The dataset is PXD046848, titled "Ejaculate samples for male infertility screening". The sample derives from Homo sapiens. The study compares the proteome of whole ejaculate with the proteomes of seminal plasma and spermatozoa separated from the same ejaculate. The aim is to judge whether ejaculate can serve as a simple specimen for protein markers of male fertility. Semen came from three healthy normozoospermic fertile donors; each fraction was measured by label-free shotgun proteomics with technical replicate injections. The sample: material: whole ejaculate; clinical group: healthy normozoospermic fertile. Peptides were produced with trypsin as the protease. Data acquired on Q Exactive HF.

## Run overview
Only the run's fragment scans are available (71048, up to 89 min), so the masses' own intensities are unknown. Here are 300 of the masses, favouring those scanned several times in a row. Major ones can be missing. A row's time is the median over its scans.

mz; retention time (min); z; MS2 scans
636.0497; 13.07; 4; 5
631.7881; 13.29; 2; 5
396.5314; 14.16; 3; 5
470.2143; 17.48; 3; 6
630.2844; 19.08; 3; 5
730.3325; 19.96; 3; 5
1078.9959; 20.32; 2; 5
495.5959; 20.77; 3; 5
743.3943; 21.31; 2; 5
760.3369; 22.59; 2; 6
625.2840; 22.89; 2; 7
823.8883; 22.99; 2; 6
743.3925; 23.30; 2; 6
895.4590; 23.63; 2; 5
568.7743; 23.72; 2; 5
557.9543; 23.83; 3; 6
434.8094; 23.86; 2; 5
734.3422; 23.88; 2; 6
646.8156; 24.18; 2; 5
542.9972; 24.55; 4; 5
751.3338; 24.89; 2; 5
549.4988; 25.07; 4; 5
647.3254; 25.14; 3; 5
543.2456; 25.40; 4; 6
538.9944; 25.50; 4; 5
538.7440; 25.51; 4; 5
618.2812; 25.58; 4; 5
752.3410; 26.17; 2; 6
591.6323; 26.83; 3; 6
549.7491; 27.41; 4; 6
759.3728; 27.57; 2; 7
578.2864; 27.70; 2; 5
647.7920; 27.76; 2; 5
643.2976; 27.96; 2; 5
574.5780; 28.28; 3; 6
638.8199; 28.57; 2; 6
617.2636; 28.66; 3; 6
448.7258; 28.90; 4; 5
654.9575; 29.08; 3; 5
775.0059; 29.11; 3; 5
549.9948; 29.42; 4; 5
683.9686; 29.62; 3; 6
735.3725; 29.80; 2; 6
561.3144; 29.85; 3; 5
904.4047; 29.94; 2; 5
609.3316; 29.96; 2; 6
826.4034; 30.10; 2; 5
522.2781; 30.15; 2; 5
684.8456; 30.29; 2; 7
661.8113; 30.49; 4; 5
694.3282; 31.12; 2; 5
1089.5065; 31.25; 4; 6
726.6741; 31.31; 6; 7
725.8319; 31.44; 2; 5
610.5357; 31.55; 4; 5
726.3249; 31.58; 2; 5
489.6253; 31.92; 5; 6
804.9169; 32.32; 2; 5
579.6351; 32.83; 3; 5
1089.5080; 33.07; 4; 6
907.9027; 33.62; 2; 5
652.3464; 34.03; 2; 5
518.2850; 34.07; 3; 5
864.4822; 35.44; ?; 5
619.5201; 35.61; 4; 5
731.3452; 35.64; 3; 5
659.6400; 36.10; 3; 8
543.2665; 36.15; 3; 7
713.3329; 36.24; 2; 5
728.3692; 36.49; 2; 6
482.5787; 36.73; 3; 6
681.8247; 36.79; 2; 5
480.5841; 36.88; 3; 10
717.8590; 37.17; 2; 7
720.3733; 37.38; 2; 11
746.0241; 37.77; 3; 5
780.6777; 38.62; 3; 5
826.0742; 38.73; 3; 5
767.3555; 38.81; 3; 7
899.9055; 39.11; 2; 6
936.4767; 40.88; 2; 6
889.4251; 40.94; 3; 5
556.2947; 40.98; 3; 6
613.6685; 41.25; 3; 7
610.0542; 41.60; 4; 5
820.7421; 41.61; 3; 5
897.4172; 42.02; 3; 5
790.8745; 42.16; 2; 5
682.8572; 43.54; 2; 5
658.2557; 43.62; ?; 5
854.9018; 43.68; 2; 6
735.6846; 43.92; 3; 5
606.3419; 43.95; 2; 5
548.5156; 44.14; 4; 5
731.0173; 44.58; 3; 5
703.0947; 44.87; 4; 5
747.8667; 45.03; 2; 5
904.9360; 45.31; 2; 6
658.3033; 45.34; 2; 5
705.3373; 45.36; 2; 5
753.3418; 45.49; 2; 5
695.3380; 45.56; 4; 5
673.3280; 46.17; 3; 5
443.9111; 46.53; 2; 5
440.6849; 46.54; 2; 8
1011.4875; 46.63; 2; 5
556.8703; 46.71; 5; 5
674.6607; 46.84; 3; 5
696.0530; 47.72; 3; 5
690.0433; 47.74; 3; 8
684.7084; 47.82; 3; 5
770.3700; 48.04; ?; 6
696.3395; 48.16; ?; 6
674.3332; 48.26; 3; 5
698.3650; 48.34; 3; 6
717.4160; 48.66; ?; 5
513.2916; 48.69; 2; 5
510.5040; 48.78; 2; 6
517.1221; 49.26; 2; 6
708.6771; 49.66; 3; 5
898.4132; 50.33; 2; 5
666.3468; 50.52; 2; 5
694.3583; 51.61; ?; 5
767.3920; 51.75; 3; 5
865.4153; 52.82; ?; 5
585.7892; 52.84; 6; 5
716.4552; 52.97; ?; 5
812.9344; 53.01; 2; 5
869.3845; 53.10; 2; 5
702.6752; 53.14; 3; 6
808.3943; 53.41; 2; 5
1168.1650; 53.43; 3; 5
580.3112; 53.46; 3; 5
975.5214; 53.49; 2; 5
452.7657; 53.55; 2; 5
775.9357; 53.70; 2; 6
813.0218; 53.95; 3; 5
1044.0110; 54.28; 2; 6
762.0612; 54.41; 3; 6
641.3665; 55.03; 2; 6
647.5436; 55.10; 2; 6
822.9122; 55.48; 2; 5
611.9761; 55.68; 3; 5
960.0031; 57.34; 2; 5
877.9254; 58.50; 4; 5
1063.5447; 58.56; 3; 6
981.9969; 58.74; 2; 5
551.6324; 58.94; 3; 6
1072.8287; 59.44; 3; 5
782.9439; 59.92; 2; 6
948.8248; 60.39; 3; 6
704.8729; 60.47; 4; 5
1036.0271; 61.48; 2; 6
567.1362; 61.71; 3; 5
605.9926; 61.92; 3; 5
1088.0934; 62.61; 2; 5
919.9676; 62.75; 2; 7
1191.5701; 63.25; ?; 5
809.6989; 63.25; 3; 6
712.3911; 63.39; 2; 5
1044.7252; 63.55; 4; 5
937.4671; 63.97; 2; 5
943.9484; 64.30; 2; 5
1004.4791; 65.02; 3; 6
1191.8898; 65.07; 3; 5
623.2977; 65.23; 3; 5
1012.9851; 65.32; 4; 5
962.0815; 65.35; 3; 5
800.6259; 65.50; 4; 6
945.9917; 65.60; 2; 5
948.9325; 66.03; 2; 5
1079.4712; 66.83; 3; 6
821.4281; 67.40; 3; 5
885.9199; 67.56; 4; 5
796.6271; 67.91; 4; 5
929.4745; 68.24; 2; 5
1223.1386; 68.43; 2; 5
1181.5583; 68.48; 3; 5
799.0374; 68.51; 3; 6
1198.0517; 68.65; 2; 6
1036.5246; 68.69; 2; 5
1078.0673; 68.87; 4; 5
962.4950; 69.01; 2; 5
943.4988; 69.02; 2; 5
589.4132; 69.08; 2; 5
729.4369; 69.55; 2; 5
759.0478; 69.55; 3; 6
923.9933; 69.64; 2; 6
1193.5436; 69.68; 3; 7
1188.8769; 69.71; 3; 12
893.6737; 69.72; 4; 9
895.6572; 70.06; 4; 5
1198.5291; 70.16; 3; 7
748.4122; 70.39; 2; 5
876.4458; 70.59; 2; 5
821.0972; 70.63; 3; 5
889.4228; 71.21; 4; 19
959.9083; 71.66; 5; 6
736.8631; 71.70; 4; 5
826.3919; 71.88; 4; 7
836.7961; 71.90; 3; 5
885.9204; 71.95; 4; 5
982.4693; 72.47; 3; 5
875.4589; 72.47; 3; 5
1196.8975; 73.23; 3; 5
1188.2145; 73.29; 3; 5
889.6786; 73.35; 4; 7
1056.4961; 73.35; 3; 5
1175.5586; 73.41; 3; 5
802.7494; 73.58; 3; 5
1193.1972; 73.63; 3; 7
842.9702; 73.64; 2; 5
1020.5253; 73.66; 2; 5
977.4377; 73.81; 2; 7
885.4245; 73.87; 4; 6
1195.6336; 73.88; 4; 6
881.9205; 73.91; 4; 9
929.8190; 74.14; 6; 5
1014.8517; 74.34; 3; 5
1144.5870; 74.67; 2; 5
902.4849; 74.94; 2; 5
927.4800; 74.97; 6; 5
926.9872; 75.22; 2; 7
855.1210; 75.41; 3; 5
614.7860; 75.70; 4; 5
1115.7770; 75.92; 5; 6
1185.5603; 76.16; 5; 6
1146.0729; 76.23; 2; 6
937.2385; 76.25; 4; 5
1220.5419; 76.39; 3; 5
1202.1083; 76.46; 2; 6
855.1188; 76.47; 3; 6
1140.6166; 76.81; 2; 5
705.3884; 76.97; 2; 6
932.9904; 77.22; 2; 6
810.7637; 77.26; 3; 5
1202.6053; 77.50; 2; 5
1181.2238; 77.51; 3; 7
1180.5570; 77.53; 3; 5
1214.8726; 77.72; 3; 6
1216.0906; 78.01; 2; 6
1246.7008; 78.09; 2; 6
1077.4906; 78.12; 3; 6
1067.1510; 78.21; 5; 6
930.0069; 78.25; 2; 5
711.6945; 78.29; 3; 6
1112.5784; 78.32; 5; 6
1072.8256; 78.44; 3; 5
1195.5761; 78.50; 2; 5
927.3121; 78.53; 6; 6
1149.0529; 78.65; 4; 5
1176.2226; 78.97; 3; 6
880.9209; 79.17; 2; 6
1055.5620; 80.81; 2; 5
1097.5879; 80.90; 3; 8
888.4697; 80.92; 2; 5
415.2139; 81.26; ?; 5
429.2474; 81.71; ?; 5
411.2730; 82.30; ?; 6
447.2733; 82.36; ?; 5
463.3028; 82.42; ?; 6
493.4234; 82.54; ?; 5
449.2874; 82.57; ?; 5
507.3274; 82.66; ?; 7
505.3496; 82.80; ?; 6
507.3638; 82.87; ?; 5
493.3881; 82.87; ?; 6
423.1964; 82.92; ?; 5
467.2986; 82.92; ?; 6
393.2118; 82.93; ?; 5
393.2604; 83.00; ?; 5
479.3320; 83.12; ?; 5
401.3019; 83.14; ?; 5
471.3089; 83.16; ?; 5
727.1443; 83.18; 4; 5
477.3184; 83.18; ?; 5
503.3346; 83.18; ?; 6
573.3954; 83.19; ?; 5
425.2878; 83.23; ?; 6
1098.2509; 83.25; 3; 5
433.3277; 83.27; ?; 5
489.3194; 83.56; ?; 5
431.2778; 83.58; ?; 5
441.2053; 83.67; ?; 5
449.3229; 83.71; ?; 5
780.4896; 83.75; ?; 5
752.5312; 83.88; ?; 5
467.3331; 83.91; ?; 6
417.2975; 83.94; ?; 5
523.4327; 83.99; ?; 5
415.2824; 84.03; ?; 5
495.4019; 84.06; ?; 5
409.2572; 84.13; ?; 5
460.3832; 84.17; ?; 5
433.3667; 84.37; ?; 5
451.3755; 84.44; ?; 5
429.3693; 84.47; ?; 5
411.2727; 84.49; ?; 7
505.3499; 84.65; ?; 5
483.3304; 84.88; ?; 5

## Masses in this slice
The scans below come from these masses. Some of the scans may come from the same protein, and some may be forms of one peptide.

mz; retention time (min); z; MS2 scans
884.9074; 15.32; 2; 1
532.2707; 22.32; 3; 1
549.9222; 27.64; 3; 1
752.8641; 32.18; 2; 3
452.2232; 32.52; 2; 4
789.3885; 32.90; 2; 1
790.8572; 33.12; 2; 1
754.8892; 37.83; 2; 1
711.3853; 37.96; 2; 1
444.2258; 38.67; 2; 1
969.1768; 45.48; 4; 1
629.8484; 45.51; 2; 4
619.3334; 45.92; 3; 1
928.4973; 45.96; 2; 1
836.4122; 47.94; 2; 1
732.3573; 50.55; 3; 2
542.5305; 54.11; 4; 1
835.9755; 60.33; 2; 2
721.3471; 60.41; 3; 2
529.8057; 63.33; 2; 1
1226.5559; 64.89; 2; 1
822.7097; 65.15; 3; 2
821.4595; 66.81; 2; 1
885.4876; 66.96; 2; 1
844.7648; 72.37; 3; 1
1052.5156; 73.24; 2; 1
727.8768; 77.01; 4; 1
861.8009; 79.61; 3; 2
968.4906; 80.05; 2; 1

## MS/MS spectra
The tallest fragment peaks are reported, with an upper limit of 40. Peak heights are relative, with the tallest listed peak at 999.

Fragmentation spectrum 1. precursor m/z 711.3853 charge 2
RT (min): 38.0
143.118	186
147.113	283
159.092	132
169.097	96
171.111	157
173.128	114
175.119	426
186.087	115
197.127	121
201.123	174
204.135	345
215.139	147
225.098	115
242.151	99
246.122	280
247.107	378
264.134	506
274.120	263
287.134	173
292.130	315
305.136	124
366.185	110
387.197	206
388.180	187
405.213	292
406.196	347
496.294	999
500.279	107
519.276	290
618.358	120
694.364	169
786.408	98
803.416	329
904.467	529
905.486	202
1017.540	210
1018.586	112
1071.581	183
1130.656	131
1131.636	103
Best match: QYLLTGQVLSDGK
Match confidence: 0.99
Source protein: Metalloproteinase inhibitor 4 (TIMP4, Q99727)
Peak identities: y9 at 904.467; a2 at 264.134; y4 at 406.196; y2 at 204.135; y8 at 803.416; b2 at 292.130; b3 at 405.213; y5 at 519.276; y1 at 147.113; b2-H2O at 274.120; y10 at 1017.540; b3-H2O at 387.197; b3-NH3 at 388.180; int. LS at 201.123; int. TGQ at 287.134; int. LT at 215.139; y11 at 1130.656; int. LT-H2O at 197.127; y6 at 618.358; int. GQ at 186.087; int. LS-CO at 173.128; b4-H2O at 500.279; b7-H2O at 786.408

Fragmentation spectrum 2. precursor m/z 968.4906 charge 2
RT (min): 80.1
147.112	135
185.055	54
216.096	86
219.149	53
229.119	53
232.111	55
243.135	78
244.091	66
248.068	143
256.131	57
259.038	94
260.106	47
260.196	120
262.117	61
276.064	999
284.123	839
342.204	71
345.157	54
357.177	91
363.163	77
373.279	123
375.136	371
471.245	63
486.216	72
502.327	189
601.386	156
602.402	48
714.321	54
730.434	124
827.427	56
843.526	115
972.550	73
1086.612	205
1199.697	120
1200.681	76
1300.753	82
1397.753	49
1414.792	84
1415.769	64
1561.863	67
Best match: DC[Carbamidomethyl]VFNTLNELEVELLK
Match confidence: 0.99
Source protein: Protein FAM209B (FAM209B, Q5JX69)
Peak identities: b2 at 276.064; b3 at 375.136; y9 at 1086.612; y4 at 502.327; y5 at 601.386; a2 at 248.068; y1 at 147.112; y6 at 730.434; y3 at 373.279; y10 at 1199.697; y2 at 260.196; y7 at 843.526; int. LNE at 357.177; y12 at 1414.792; y11 at 1300.753; int. EL at 243.135; y8 at 972.550; int. LEV at 342.204; y13 at 1561.863; int. ELEV at 471.245; int. C[Carbamidomethyl]V-CO at 232.111; int. EV at 229.119; y12-NH3 at 1397.753; int. C[Carbamidomethyl]V at 260.106

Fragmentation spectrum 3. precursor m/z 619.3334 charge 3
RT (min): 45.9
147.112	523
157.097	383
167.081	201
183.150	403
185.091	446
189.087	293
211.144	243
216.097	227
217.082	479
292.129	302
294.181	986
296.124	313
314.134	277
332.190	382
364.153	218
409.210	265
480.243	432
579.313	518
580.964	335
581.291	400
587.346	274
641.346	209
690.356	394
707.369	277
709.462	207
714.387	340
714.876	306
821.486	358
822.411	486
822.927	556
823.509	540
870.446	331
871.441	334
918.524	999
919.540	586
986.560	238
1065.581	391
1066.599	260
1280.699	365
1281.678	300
Best match: LGIKPSINYYQVADFK
Match confidence: 0.99
Source protein: Ribonuclease T2 (RNASET2, O00584)
Peak identities: y2 at 294.181; b8 at 823.509; y1 at 147.112; y5 at 579.313; y4 at 480.243; y6-NH3 at 690.356; y7 at 870.446; y6 at 707.369; y3 at 409.210; b9 at 986.560; b7 at 709.462

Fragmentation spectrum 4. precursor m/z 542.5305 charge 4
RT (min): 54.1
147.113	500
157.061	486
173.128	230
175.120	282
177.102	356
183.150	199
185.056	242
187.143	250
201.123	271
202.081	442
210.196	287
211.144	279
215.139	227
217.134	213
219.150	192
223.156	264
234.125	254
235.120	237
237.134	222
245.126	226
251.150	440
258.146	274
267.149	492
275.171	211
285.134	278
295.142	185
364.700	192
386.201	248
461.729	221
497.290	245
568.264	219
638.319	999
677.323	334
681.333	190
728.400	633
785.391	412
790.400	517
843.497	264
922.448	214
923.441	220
Best match: SNFVHLFVSTLHFPHEQK
Match confidence: 0.90
Source protein: Torsin-1B (TOR1B, O14657)
Peak identities: y5 at 638.319; y1 at 147.113; b2 at 202.081; y6 at 785.391; y2-NH3 at 258.146; y3-H2O at 386.201; b2-NH3 at 185.056; y7²⁺ at 461.729; y7 at 922.448; y2 at 275.171; b6-NH3 at 681.333

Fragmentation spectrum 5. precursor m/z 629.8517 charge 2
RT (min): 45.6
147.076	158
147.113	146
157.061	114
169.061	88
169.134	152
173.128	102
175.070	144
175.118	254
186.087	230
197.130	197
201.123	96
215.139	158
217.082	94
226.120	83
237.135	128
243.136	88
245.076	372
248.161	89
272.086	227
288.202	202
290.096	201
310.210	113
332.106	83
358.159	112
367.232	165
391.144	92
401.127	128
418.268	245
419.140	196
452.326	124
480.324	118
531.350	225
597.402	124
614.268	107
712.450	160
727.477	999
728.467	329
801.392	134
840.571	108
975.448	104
Best match: SSDELPVLGLTK
Match confidence: 0.99
Source protein: Galectin-3-binding protein (LGALS3BP, Q08380)
Peak identities: y7 at 727.477; int. DE at 245.076; y4 at 418.268; b3-H2O at 272.086; y5 at 531.350; b3 at 290.096; int. PV at 197.130; b4 at 419.140; int. PVLG at 367.232; int. LT at 215.139; a2 at 147.076; int. PV-CO at 169.134; y1 at 147.113; b2 at 175.070; b4-H2O at 401.127; b2-H2O at 157.061; int. LPV at 310.210; int. DEL at 358.159; y8 at 840.571; int. DE-CO at 217.082; a4 at 391.144; y2 at 248.161

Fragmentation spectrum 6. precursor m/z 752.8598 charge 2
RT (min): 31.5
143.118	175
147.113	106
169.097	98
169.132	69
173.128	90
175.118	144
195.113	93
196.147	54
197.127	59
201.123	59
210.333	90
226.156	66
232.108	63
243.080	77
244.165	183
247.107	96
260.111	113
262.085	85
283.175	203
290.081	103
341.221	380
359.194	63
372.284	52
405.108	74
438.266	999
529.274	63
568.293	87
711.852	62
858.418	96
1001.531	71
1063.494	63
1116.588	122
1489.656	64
Best match: VC[Carbamidomethyl]EDGPVFYPPPK
Match confidence: 0.99
Source protein: Ribonuclease T2 (RNASET2, O00584)
Peak identities: y4 at 438.266; y3 at 341.221; y2 at 244.165; y10 at 1116.588; b2 at 260.111; y1 at 147.113; int. C[Carbamidomethyl]E at 290.081; int. PP at 195.113; int. C[Carbamidomethyl]E-CO at 262.085; int. C[Carbamidomethyl]ED at 405.108; y9 at 1001.531; int. PV-CO at 169.132; y2-H2O at 226.156; a2 at 232.108; int. PV at 197.127

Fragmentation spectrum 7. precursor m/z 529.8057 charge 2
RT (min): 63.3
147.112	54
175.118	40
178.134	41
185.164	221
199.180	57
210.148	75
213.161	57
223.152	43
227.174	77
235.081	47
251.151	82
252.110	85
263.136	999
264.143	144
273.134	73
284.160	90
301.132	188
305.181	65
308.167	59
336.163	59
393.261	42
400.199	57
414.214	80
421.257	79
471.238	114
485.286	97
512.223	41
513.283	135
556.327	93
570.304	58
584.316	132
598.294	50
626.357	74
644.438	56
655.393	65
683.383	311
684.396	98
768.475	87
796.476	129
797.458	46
Best match: LVYHLGLPF
Match confidence: 0.98
Source protein: Selenoprotein P (SELENOP, P49908)
Peak identities: y2 at 263.136; b6 at 683.383; a2 at 185.164; b4 at 513.283; b7 at 796.476; int. YHLG at 471.238; a4 at 485.286; a7 at 768.475; int. HL at 251.151; int. YHL at 414.214; int. HLGL at 421.257; b5 at 626.357; a6 at 655.393; b2 at 213.161; int. VYH at 400.199; int. HL-CO at 223.152

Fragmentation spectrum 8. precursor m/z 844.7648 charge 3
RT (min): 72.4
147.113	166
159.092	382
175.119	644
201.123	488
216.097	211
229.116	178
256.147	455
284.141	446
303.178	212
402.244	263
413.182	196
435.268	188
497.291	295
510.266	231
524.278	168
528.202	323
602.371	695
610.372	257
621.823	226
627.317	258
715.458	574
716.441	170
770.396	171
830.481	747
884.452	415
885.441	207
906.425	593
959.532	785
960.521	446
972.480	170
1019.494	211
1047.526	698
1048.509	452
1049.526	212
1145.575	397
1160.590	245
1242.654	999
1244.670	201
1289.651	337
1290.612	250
Best match: VFIHLC[Carbamidomethyl]NYIEPWEDLSLVQR as its M+1 isotope
Match confidence: 0.99
Source protein: Metalloproteinase inhibitor 4 (TIMP4, Q99727)
Peak identities: y10 at 1242.654; y8 at 959.532; y7 at 830.481; b8 at 1047.526; y5 at 602.371; y1 at 175.119; y6 at 715.458; int. LS at 201.123; int. PW-CO at 256.147; int. PW at 284.141; b7 at 884.452; y9 at 1145.575; W immonium at 159.092; b10 at 1289.651; b4 at 497.291; y3 at 402.244; b5 at 610.372; b9 at 1160.590; y10²⁺ at 621.823; y2 at 303.178; int. EPW at 413.182; b6 at 770.396

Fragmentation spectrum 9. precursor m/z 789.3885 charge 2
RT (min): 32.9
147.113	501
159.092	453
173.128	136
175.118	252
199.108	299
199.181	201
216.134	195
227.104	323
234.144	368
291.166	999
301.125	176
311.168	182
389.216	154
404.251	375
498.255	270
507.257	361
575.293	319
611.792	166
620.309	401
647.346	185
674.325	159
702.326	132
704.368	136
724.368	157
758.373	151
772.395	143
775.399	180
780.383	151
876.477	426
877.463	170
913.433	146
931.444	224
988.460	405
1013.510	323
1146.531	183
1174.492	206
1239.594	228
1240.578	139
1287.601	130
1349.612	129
Best match: [Gln->pyro-Glu]-QNLPEHTQGWLGSK
Match confidence: 0.99
Source protein: Protein FAM209B (FAM209B, Q5JX69) (or a close relative)
Peak identities: y3 at 291.166; y1 at 147.113; W immonium at 159.092; b9 at 988.460; y11²⁺ at 620.309; y4 at 404.251; y2 at 234.144; y9²⁺ at 507.257; y9 at 1013.510; int. PE at 227.104; int. PE-CO at 199.108; y9-H2O²⁺ at 498.255; y11 at 1239.594; b8 at 931.444; y2-H2O at 216.134; y6 at 647.346; a3 at 311.168; y7 at 775.399; y11-NH3²⁺ at 611.792; a6 at 674.325; y7-NH3 at 758.373; prec-H2O²⁺ at 780.383; b8-H2O at 913.433; b6 at 702.326; b11 at 1287.601

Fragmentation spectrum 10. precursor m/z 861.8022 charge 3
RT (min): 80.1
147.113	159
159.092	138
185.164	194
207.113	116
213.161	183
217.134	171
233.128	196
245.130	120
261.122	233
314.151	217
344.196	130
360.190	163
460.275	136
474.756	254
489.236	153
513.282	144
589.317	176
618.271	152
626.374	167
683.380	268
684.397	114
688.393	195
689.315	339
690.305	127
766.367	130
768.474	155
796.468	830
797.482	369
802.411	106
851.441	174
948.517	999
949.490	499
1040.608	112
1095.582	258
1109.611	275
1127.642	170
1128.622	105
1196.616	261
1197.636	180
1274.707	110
Relative to scan 7, the neutral mass is about 1524.79 Da heavier. Recurring here: that scan's b2, b4, b6 and b7.
Best match: LVYHLGLPFSFLTFPYVEEAIK
Match confidence: 0.99
Source protein: Selenoprotein P (SELENOP, P49908)
Peak identities: y8 at 948.517; b7 at 796.468; int. PYVEEA at 689.315; b10-H2O at 1109.611; b6 at 683.380; y10 at 1196.616; y9 at 1095.582; y8²⁺ at 474.756; int. PY at 261.122; int. PY-CO at 233.128; y6 at 688.393; a2 at 185.164; b2 at 213.161; y5 at 589.317; y7 at 851.441; int. PF-CO at 217.134; b10 at 1127.642; b5 at 626.374; int. PYV at 360.190; y1 at 147.113; a7 at 768.474; int. PYVE at 489.236; b4 at 513.282; y4 at 460.275; int. PF at 245.130; b9 at 1040.608; b11 at 1274.707

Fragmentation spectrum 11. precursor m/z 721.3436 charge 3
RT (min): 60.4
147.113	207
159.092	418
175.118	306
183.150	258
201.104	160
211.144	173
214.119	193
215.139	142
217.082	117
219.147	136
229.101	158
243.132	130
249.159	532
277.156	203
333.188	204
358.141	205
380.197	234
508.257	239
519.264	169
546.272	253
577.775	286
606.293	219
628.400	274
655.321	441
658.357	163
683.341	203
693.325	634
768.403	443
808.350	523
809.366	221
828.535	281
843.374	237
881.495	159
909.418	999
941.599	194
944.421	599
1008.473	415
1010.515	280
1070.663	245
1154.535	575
Best match: IYTSPTWSAFVTDSSWSAR
Match confidence: 0.99
Source protein: Galectin-3-binding protein (LGALS3BP, Q08380)
Peak identities: y8 at 909.418; y6 at 693.325; b10 at 1154.535; a2 at 249.159; y7 at 808.350; W immonium at 159.092; y9 at 1008.473; y1 at 175.118; y5 at 606.293; y3 at 333.188; b2 at 277.156; y4 at 519.264; int. TD at 217.082

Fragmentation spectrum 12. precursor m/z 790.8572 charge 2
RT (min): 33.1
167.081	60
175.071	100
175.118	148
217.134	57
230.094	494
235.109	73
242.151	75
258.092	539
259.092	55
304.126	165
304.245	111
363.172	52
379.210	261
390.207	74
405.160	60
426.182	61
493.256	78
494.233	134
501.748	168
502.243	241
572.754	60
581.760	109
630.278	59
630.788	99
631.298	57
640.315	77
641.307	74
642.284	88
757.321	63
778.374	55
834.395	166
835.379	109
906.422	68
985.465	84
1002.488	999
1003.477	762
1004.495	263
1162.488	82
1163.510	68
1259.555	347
Best match: SSFPC[Carbamidomethyl]PAGHFNGFR
Match confidence: 0.99
Source protein: Galectin-3-binding protein (LGALS3BP, Q08380)
Peak identities: y9 at 1002.488; int. PC[Carbamidomethyl] at 258.092; int. PC[Carbamidomethyl]-CO at 230.094; y11 at 1259.555; y3 at 379.210; y9²⁺ at 501.748; y7 at 834.395; b3-H2O at 304.126; y1 at 175.118; y10²⁺ at 581.760; b2 at 175.071; y9-NH3 at 985.465; y4 at 493.256; y5 at 640.315; int. SF at 235.109; int. PC[Carbamidomethyl]PA at 426.182; int. FPC[Carbamidomethyl] at 405.160; b12²⁺ at 630.278

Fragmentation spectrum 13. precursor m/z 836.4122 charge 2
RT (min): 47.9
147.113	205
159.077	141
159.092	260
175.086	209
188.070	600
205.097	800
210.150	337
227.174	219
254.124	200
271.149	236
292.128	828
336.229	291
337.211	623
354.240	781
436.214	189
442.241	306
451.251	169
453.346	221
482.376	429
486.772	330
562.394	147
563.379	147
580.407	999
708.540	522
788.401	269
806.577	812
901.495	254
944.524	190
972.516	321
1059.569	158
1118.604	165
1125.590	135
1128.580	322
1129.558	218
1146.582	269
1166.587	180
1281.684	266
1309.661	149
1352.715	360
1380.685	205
Best match: NRPGVYTLASSYASW
Match confidence: 0.99
Source protein: Prostasin (PRSS8, Q16651)
Peak identities: y2 at 292.128; y1 at 205.097; b9²⁺ at 486.772; b11-H2O at 1128.580; b9 at 972.516; b8-H2O²⁺ at 442.241; b11 at 1146.582; b7 at 788.401; W immonium at 159.092; b8 at 901.495; b2 at 271.149; b11-NH3 at 1129.558; b13 at 1380.685; b2-NH3 at 254.124; a9 at 944.524; b8²⁺ at 451.251; b10 at 1059.569; b12 at 1309.661

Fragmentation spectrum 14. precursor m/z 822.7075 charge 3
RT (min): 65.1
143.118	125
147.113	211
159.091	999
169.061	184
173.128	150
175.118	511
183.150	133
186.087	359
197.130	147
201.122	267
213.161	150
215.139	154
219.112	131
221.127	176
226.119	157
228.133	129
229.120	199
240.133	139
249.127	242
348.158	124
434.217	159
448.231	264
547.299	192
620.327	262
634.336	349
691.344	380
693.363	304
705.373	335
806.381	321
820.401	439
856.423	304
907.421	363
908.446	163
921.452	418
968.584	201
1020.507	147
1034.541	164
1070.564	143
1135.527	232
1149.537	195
Best match: no peptide assigned

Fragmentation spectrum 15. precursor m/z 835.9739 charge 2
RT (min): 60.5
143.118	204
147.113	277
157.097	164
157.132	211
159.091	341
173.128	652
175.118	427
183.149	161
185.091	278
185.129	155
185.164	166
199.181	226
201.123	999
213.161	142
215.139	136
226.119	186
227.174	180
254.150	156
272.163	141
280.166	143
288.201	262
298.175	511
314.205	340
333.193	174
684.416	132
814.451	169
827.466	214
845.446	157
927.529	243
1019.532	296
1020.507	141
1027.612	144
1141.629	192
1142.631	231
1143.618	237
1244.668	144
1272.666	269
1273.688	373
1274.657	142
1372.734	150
Best match: TVILTANLEAQALWK
Match confidence: 0.99
Source protein: Galectin-3-binding protein (LGALS3BP, Q08380)
Peak identities: b2 at 201.123; a2 at 173.128; W immonium at 159.091; b3 at 314.205; y1 at 147.113; y10 at 1143.618; prec-NH3²⁺ at 827.466; y2 at 333.193; y7 at 845.446; y11 at 1244.668

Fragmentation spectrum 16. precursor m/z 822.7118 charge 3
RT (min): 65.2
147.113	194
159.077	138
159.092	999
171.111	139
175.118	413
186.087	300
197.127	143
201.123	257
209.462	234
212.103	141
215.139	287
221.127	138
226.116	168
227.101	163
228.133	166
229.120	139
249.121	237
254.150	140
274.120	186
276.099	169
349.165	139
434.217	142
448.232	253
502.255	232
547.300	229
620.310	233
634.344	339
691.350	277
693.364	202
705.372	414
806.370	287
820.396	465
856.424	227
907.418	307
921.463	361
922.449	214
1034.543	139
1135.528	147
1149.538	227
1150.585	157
Best match: GQWGTVC[Carbamidomethyl]DNLWDLTDASVVC[Propionamide]R
Match confidence: 0.90
Source protein: Galectin-3-binding protein (LGALS3BP, Q08380)
Peak identities: W immonium at 159.092; y7 at 820.396; y6 at 705.372; y1 at 175.118; y5 at 634.344; b2 at 186.087; int. LT at 215.139; int. TV at 201.123; y3 at 448.232; y4 at 547.300; y10 at 1149.538; int. VC[Propionamide] at 274.120; int. NL at 228.133; int. LT-H2O at 197.127; int. DL at 229.120; y2 at 349.165; y9 at 1034.543; int. GT at 159.077

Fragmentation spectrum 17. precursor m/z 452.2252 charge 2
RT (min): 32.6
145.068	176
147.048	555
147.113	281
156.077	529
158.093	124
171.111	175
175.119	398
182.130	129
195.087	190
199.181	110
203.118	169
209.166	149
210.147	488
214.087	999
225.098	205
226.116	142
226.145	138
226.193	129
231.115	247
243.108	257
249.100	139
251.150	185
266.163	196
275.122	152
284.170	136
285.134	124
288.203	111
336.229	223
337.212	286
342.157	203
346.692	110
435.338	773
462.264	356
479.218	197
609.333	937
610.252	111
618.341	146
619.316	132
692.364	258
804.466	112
Best match: FM[Oxidation]FSSLR
Match confidence: 0.99
Source protein: Protein FAM209B (FAM209B, Q5JX69) (or a close relative)
Peak identities: y5 at 609.333; y1 at 175.119; y4 at 462.264; y1-NH3 at 158.093; y2 at 288.203

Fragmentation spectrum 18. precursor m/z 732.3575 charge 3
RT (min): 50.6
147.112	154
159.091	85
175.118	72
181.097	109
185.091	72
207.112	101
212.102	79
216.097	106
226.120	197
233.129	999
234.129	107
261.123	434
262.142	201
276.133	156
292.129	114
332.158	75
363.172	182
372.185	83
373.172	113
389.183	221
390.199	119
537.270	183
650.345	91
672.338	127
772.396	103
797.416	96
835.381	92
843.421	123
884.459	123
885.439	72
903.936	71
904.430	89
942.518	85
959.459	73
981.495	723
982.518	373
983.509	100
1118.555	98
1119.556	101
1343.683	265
Best match: PYQSFQTPQHPSFLFQDK
Match confidence: 0.99
Source protein: Galectin-3-binding protein (LGALS3BP, Q08380)
Peak identities: a2 at 233.129; y8 at 981.495; b2 at 261.123; y11 at 1343.683; b3 at 389.183; y2 at 262.142; int. PQ at 226.120; y4 at 537.270; int. FQ at 276.133; y1 at 147.112; y11²⁺ at 672.338; y7 at 884.459; y3 at 390.199; int. YQ at 292.129; y3-NH3 at 373.172; int. QS at 216.097; y9+i at 1119.556; y9 at 1118.555; y6 at 797.416; y5 at 650.345; y15²⁺+i at 904.430; y3-H2O at 372.185; int. PSF at 332.158; y16-NH3²⁺ at 959.459; int. PS at 185.091; y15²⁺ at 903.936

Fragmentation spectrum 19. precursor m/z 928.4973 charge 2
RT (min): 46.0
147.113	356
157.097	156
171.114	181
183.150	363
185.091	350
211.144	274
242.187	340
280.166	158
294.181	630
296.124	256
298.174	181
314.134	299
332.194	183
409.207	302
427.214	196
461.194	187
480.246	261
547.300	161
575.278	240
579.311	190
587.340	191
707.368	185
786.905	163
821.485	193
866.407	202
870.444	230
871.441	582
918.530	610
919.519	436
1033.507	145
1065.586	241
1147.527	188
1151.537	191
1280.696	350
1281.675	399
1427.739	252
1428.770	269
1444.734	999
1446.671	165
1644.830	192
Same neutral mass as scan 3, in a different charge state and at about the same time. The peaks in common include scan 3's y1, y2, y3, y4, y5, y6 and y7.
Best match: LGIKPSINYYQVADFK
Match confidence: 0.99
Source protein: Ribonuclease T2 (RNASET2, O00584)
Peak identities: y12 at 1444.734; y2 at 294.181; y1 at 147.113; y3 at 409.207; y4 at 480.246; int. PSINY at 575.278; y7 at 870.444; y5 at 579.311; y9 at 1147.527; y6 at 707.368; int. PSI at 298.174; b2 at 171.114; y13²⁺ at 786.905; int. PSI-H2O at 280.166; y8 at 1033.507

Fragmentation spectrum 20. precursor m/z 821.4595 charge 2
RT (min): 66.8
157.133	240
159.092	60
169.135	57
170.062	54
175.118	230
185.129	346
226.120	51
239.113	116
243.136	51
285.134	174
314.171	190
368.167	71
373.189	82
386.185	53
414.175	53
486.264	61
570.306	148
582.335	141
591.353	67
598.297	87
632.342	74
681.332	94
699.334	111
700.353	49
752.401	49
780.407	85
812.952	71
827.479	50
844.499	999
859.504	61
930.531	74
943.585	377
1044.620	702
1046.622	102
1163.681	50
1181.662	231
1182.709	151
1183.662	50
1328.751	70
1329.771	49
Best match: ALEFHTVPFQLLAR
Match confidence: 0.99
Source protein: Galectin-3-binding protein (LGALS3BP, Q08380)
Peak identities: y7 at 844.499; y9 at 1044.620; y8 at 943.585; b2 at 185.129; a2 at 157.133; y10 at 1181.662; y1 at 175.118; b3 at 314.171; int. FH at 285.134; a5 at 570.306; y10-H2O²⁺ at 582.335; int. HT at 239.113; b6 at 699.334; b6-H2O at 681.332; b5 at 598.297; b7-H2O at 780.407; int. PFQ at 373.189; prec-NH3²⁺ at 812.952; y11 at 1328.751; y10²⁺ at 591.353; int. FHT at 386.185; int. EFH at 414.175; y10-H2O at 1163.681; y7-NH3 at 827.479

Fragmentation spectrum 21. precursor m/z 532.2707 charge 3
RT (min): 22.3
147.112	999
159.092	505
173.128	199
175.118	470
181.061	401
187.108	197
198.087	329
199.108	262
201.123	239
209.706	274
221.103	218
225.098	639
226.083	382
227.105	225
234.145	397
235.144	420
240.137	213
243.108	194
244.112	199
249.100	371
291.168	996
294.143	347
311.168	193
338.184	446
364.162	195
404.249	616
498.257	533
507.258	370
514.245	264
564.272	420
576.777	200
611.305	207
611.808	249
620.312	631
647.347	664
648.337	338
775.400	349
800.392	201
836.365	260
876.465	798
Relative to scan 9, the neutral mass is about 17.03 Da heavier. Recurring here: scan 9's y1, y2, y3, y4, y6, y7, y9²⁺ and y11²⁺.
Best match: QNLPEHTQGWLGSK
Match confidence: 0.99
Source protein: Protein FAM209B (FAM209B, Q5JX69) (or a close relative)
Peak identities: y1 at 147.112; y3 at 291.168; y8 at 876.465; y6 at 647.347; b2-H2O at 225.098; y11²⁺ at 620.312; y4 at 404.249; y9-H2O²⁺ at 498.257; W immonium at 159.092; b3-H2O at 338.184; b5-H2O at 564.272; y2 at 234.145; b2-NH3 at 226.083; y9²⁺ at 507.258; y7 at 775.400; y11-NH3²⁺ at 611.808; y11-H2O²⁺ at 611.305; int. PEH at 364.162; b2 at 243.108

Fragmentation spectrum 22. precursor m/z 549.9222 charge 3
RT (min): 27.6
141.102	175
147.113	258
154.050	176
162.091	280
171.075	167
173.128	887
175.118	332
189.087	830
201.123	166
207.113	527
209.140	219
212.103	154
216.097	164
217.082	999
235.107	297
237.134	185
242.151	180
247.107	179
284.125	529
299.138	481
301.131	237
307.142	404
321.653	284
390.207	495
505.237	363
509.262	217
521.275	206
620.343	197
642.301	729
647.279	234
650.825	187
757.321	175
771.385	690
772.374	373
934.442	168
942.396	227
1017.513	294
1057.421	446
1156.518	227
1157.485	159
Best match: SEMPADPYHVTIC[Carbamidomethyl]K
Match confidence: 0.99
Source protein: Protein FAM209B (FAM209B, Q5JX69)
Peak identities: b2 at 217.082; a2 at 189.087; y11-NH3²⁺ at 642.301; int. PAD at 284.125; y2 at 307.142; y8 at 1017.513; y1 at 147.113; y8²⁺ at 509.262; y4 at 521.275; y5 at 620.343; y11²⁺ at 650.825

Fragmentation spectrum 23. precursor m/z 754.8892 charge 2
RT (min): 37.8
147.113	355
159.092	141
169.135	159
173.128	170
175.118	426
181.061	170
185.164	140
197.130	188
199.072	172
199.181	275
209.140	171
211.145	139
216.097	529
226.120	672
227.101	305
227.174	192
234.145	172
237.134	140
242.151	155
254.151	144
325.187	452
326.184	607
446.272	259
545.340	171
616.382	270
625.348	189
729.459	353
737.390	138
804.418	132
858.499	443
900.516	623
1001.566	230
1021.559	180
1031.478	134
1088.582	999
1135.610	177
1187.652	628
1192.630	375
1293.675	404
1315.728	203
Best match: SQTGNYELAVALSR
Match confidence: 0.99
Source protein: Dolichyl-diphosphooligosaccharide--protein glycosyltransferase 48 kDa subunit (DDOST, P39656)
Peak identities: b2 at 216.097; y8 at 858.499; y1 at 175.118; y12 at 1293.675; y11 at 1192.630; y7 at 729.459; y6 at 616.382; y4 at 446.272; y9 at 1021.559; y10 at 1135.610; b2-NH3 at 199.072; y5 at 545.340; int. AVA at 242.151

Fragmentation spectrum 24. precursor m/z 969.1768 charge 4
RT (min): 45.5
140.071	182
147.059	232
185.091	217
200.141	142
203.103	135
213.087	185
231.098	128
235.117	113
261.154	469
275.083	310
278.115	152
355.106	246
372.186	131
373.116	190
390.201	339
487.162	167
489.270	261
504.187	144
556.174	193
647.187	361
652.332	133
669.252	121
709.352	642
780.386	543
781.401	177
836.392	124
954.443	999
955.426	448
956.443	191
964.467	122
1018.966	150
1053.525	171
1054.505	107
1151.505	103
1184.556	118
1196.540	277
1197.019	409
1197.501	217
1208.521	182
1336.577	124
Best match: ETC[Carbamidomethyl]NC[Carbamidomethyl]LYNIDAKPEEPHFVQEDMVC[Propionamide]AGYVEGGK
Match confidence: 0.40
Alternatives: anything else [0.60]
Source protein: Prostasin (PRSS8, Q16651), if the peptide is right
Peak identities: y9 at 954.443; y7 at 709.352; y8 at 780.386; y3 at 261.154; b5-H2O at 647.187; y4 at 390.201; int. C[Carbamidomethyl]N at 275.083; y21²⁺ at 1196.540; y5 at 489.270; b3-H2O at 373.116; b2-H2O at 213.087; b4-H2O at 487.162; int. YN at 278.115; y18²⁺ at 1018.966; int. AK at 200.141; a2 at 203.103; y6 at 652.332; y4-H2O at 372.186; b2 at 231.098; b22-H2O²⁺ at 1336.577; y11 at 1184.556

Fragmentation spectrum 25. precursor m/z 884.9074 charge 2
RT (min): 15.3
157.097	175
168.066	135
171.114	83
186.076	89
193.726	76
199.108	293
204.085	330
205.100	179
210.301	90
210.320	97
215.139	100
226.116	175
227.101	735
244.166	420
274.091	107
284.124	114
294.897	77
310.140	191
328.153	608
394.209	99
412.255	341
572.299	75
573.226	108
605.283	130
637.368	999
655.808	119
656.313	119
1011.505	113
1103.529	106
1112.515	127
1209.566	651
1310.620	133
Best match: TMPETPTGDSDPQPAPK
Match confidence: 0.90
Source protein: Sperm protein associated with the nucleus on the X chromosome B1 (SPANXB1, Q9NS25)
Peak identities: y6 at 637.368; int. PE at 227.101; y12 at 1209.566; y2 at 244.166; y4 at 412.255; int. TP at 199.108; a2 at 205.100; int. PQ at 226.116; y13 at 1310.620; y12²⁺ at 605.283; y11 at 1112.515; y13²⁺+i at 656.313; y13²⁺ at 655.808; int. PQPA at 394.209; int. TP-CO at 171.114

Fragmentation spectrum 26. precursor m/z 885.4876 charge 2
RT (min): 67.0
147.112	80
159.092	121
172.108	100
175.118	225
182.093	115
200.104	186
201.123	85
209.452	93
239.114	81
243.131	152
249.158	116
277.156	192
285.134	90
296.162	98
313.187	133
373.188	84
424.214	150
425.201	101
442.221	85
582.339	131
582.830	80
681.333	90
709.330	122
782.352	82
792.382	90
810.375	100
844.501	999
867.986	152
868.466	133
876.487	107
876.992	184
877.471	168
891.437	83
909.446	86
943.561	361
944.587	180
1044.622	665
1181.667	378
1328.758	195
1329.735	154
Compared with scan 20, the neutral mass is about 128.06 Da heavier. Recurring here: scan 20's y1, y7, y9, y10 and y11. Shifted by that mass: scan 20's b2 to 313.187 (b3 here), b3 to 442.221 (b4 here).
Best match: QALEFHTVPFQLLAR
Match confidence: 0.99
Source protein: Galectin-3-binding protein (LGALS3BP, Q08380)
Peak identities: y7 at 844.501; y9 at 1044.622; y10 at 1181.667; y8 at 943.561; y1 at 175.118; y11 at 1328.758; b2 at 200.104; prec-NH3²⁺ at 876.992; int. LE at 243.131; b4-H2O at 424.214; b3 at 313.187; y10-H2O²⁺ at 582.339; b6-NH3 at 709.330; b2-H2O at 182.093; prec-H2O²⁺ at 876.487; b4-NH3 at 425.201; b7-NH3 at 810.375; a2 at 172.108; b3-NH3 at 296.162; int. FH at 285.134; b8-NH3 at 909.446; b4 at 442.221; int. TV at 201.123; int. PFQ at 373.188; int. HT at 239.114; y10-NH3²⁺ at 582.830

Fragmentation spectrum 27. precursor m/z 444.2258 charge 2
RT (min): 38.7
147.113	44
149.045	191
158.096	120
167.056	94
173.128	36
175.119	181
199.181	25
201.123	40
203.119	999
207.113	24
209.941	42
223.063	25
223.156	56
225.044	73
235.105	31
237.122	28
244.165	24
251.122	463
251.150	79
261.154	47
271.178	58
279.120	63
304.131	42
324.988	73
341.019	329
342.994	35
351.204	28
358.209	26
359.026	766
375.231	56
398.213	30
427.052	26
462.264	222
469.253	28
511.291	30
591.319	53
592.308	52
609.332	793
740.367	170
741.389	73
Relative to scan 17, the neutral mass is about 16.00 Da lighter. The peaks in common include scan 17's y1, y4 and y5.
Best match: FMFSSLR
Match confidence: 0.99
Source protein: Protein FAM209B (FAM209B, Q5JX69) (or a close relative)
Peak identities: y5 at 609.332; a2 at 251.122; y4 at 462.264; y1 at 175.119; y6 at 740.367; y1-NH3 at 158.096; b2 at 279.120; y2-NH3 at 271.178; y3 at 375.231; y5-H2O at 591.319; y5-NH3 at 592.308; int. SL at 201.123; int. SL-CO at 173.128; int. FS at 235.105; y3-NH3 at 358.209; int. FS-CO at 207.113

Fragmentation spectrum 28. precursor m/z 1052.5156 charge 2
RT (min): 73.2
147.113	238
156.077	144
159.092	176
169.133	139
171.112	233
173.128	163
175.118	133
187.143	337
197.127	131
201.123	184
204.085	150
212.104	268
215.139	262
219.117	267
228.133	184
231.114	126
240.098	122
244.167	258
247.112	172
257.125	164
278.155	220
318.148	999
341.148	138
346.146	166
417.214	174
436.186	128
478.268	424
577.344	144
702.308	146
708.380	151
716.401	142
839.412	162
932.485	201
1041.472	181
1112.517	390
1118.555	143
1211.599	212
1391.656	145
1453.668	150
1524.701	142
Best match: TISAPNEC[Carbamidomethyl]LWTDWLLER
Match confidence: 0.85
Alternatives: anything else [0.15]
Source protein: Metalloproteinase inhibitor 4 (TIMP4, Q99727)
Peak identities: a2 at 187.143; b2 at 215.139; y7 at 932.485; W immonium at 159.092; y10 at 1391.656; y8 at 1118.555; y5 at 716.401; y1 at 175.118; b2-H2O at 197.127

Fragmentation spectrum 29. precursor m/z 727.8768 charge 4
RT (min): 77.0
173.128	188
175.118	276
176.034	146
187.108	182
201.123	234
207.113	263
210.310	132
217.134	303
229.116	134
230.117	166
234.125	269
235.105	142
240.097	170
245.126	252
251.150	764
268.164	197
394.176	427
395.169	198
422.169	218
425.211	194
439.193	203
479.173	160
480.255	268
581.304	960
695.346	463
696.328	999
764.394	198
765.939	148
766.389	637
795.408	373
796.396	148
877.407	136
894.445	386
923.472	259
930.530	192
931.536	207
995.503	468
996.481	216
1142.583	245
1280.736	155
Best match: LHPGIIDAIKPFLDYYEQVDGVSYR
Match confidence: 0.90
Source protein: Torsin-1B (TOR1B, O14657)
Peak identities: y6 at 696.328; y5 at 581.304; b2 at 251.150; y7 at 795.408; y1 at 175.118; y8 at 923.472; b9+i at 931.536; int. PGI at 268.164; y3 at 425.211; b9 at 930.530; b14²⁺ at 765.939; y14²⁺ at 877.407

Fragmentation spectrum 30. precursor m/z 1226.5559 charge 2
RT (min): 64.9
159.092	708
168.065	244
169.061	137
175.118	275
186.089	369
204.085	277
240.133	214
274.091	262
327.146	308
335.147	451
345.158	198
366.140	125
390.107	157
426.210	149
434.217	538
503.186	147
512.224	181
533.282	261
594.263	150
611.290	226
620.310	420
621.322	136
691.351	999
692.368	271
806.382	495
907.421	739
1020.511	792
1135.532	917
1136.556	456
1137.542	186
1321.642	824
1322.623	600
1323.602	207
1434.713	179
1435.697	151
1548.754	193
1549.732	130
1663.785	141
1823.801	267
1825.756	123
Compared with scan 16, the neutral mass is about 14.02 Da lighter. Shared peaks include scan 16's b2 and y1. Shifted by that mass: scan 16's y2 to 335.147, y3 to 434.217, y4 to 533.282, y6 to 691.351, y7 to 806.382.
Best match: GQWGTVC[Carbamidomethyl]DNLWDLTDASVVC[Carbamidomethyl]R
Match confidence: 0.99
Source protein: Galectin-3-binding protein (LGALS3BP, Q08380)
Peak identities: y6 at 691.351; y10 at 1135.532; y11 at 1321.642; y9 at 1020.511; y8 at 907.421; W immonium at 159.092; y3 at 434.217; y7 at 806.382; y2 at 335.147; y5 at 620.310; b2 at 186.089; y1 at 175.118; y15 at 1823.801; y4 at 533.282; b6-H2O at 611.290; y13 at 1548.754; b5-H2O at 512.224; y12 at 1434.713; int. C[Carbamidomethyl]DN at 390.107; y14 at 1663.785; b2-NH3 at 169.061

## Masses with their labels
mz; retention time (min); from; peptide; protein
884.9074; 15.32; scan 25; TMPETPTGDSDPQPAPK; SPANXB1
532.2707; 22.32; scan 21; QNLPEHTQGWLGSK; FAM209B (or a close relative)
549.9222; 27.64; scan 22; SEMPADPYHVTIC[Carbamidomethyl]K; FAM209B
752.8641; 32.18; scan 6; VC[Carbamidomethyl]EDGPVFYPPPK; RNASET2
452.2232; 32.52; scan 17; FM[Oxidation]FSSLR; FAM209B (or a close relative)
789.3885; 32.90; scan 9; [Gln->pyro-Glu]-QNLPEHTQGWLGSK; FAM209B (or a close relative)
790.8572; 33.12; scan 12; SSFPC[Carbamidomethyl]PAGHFNGFR; LGALS3BP
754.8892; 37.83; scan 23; SQTGNYELAVALSR; DDOST
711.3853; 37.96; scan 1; QYLLTGQVLSDGK; TIMP4
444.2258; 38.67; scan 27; FMFSSLR; FAM209B (or a close relative)
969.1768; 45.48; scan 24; ETC[Carbamidomethyl]NC[Carbamidomethyl]LYNIDAKPEEPHFVQEDMVC[Propionamide]AGYVEGGK (only a guess); PRSS8, if the peptide is right
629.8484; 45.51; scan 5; SSDELPVLGLTK; LGALS3BP
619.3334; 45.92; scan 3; LGIKPSINYYQVADFK; RNASET2
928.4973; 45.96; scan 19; LGIKPSINYYQVADFK; RNASET2
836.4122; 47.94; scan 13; NRPGVYTLASSYASW; PRSS8
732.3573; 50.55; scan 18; PYQSFQTPQHPSFLFQDK; LGALS3BP
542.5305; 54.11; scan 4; SNFVHLFVSTLHFPHEQK; TOR1B
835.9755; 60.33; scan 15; TVILTANLEAQALWK; LGALS3BP
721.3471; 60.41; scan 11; IYTSPTWSAFVTDSSWSAR; LGALS3BP
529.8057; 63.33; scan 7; LVYHLGLPF; SELENOP
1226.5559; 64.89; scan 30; GQWGTVC[Carbamidomethyl]DNLWDLTDASVVC[Carbamidomethyl]R; LGALS3BP
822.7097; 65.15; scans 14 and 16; GQWGTVC[Carbamidomethyl]DNLWDLTDASVVC[Propionamide]R; LGALS3BP
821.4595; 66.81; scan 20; ALEFHTVPFQLLAR; LGALS3BP
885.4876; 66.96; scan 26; QALEFHTVPFQLLAR; LGALS3BP
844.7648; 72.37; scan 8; VFIHLC[Carbamidomethyl]NYIEPWEDLSLVQR as its M+1 isotope; TIMP4
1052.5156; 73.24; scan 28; TISAPNEC[Carbamidomethyl]LWTDWLLER; TIMP4
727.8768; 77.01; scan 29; LHPGIIDAIKPFLDYYEQVDGVSYR; TOR1B
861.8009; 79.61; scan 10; LVYHLGLPFSFLTFPYVEEAIK; SELENOP
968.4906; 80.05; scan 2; DC[Carbamidomethyl]VFNTLNELEVELLK; FAM209B

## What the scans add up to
- Scans 1, 8 and 28: 3 peptides of Metalloproteinase inhibitor 4 (TIMP4, Q99727). These scans cover residues 113-145 and 169-185 of its 224 residues.
- Scans 2, 9, 17, 21, 22 and 27: 4 peptides of Protein FAM209B (FAM209B, Q5JX69). These scans cover residues 20-26, 46-59, 110-125 and 150-163 of its 171 residues. 2 of the peptides could also come from a close relative.
- Scans 3, 6 and 19: 2 peptides of Ribonuclease T2 (RNASET2, O00584). These scans cover residues 154-169 and 240-252 of its 256 residues.
- Scans 4 and 29: 2 peptides of Torsin-1B (TOR1B, O14657). These scans cover residues 133-150 and 182-206 of its 336 residues.
- Scans 5, 11, 12, 15, 16, 18, 20, 26 and 30: 8 peptides of Galectin-3-binding protein (LGALS3BP, Q08380). These scans cover residues 43-63, 173-187, 379-393, 408-426, 457-474, 497-508 and 557-570 of its 585 residues.
- Scans 7 and 10: 2 peptides of Selenoprotein P (SELENOP, P49908). These scans cover residues 143-164 of its 381 residues.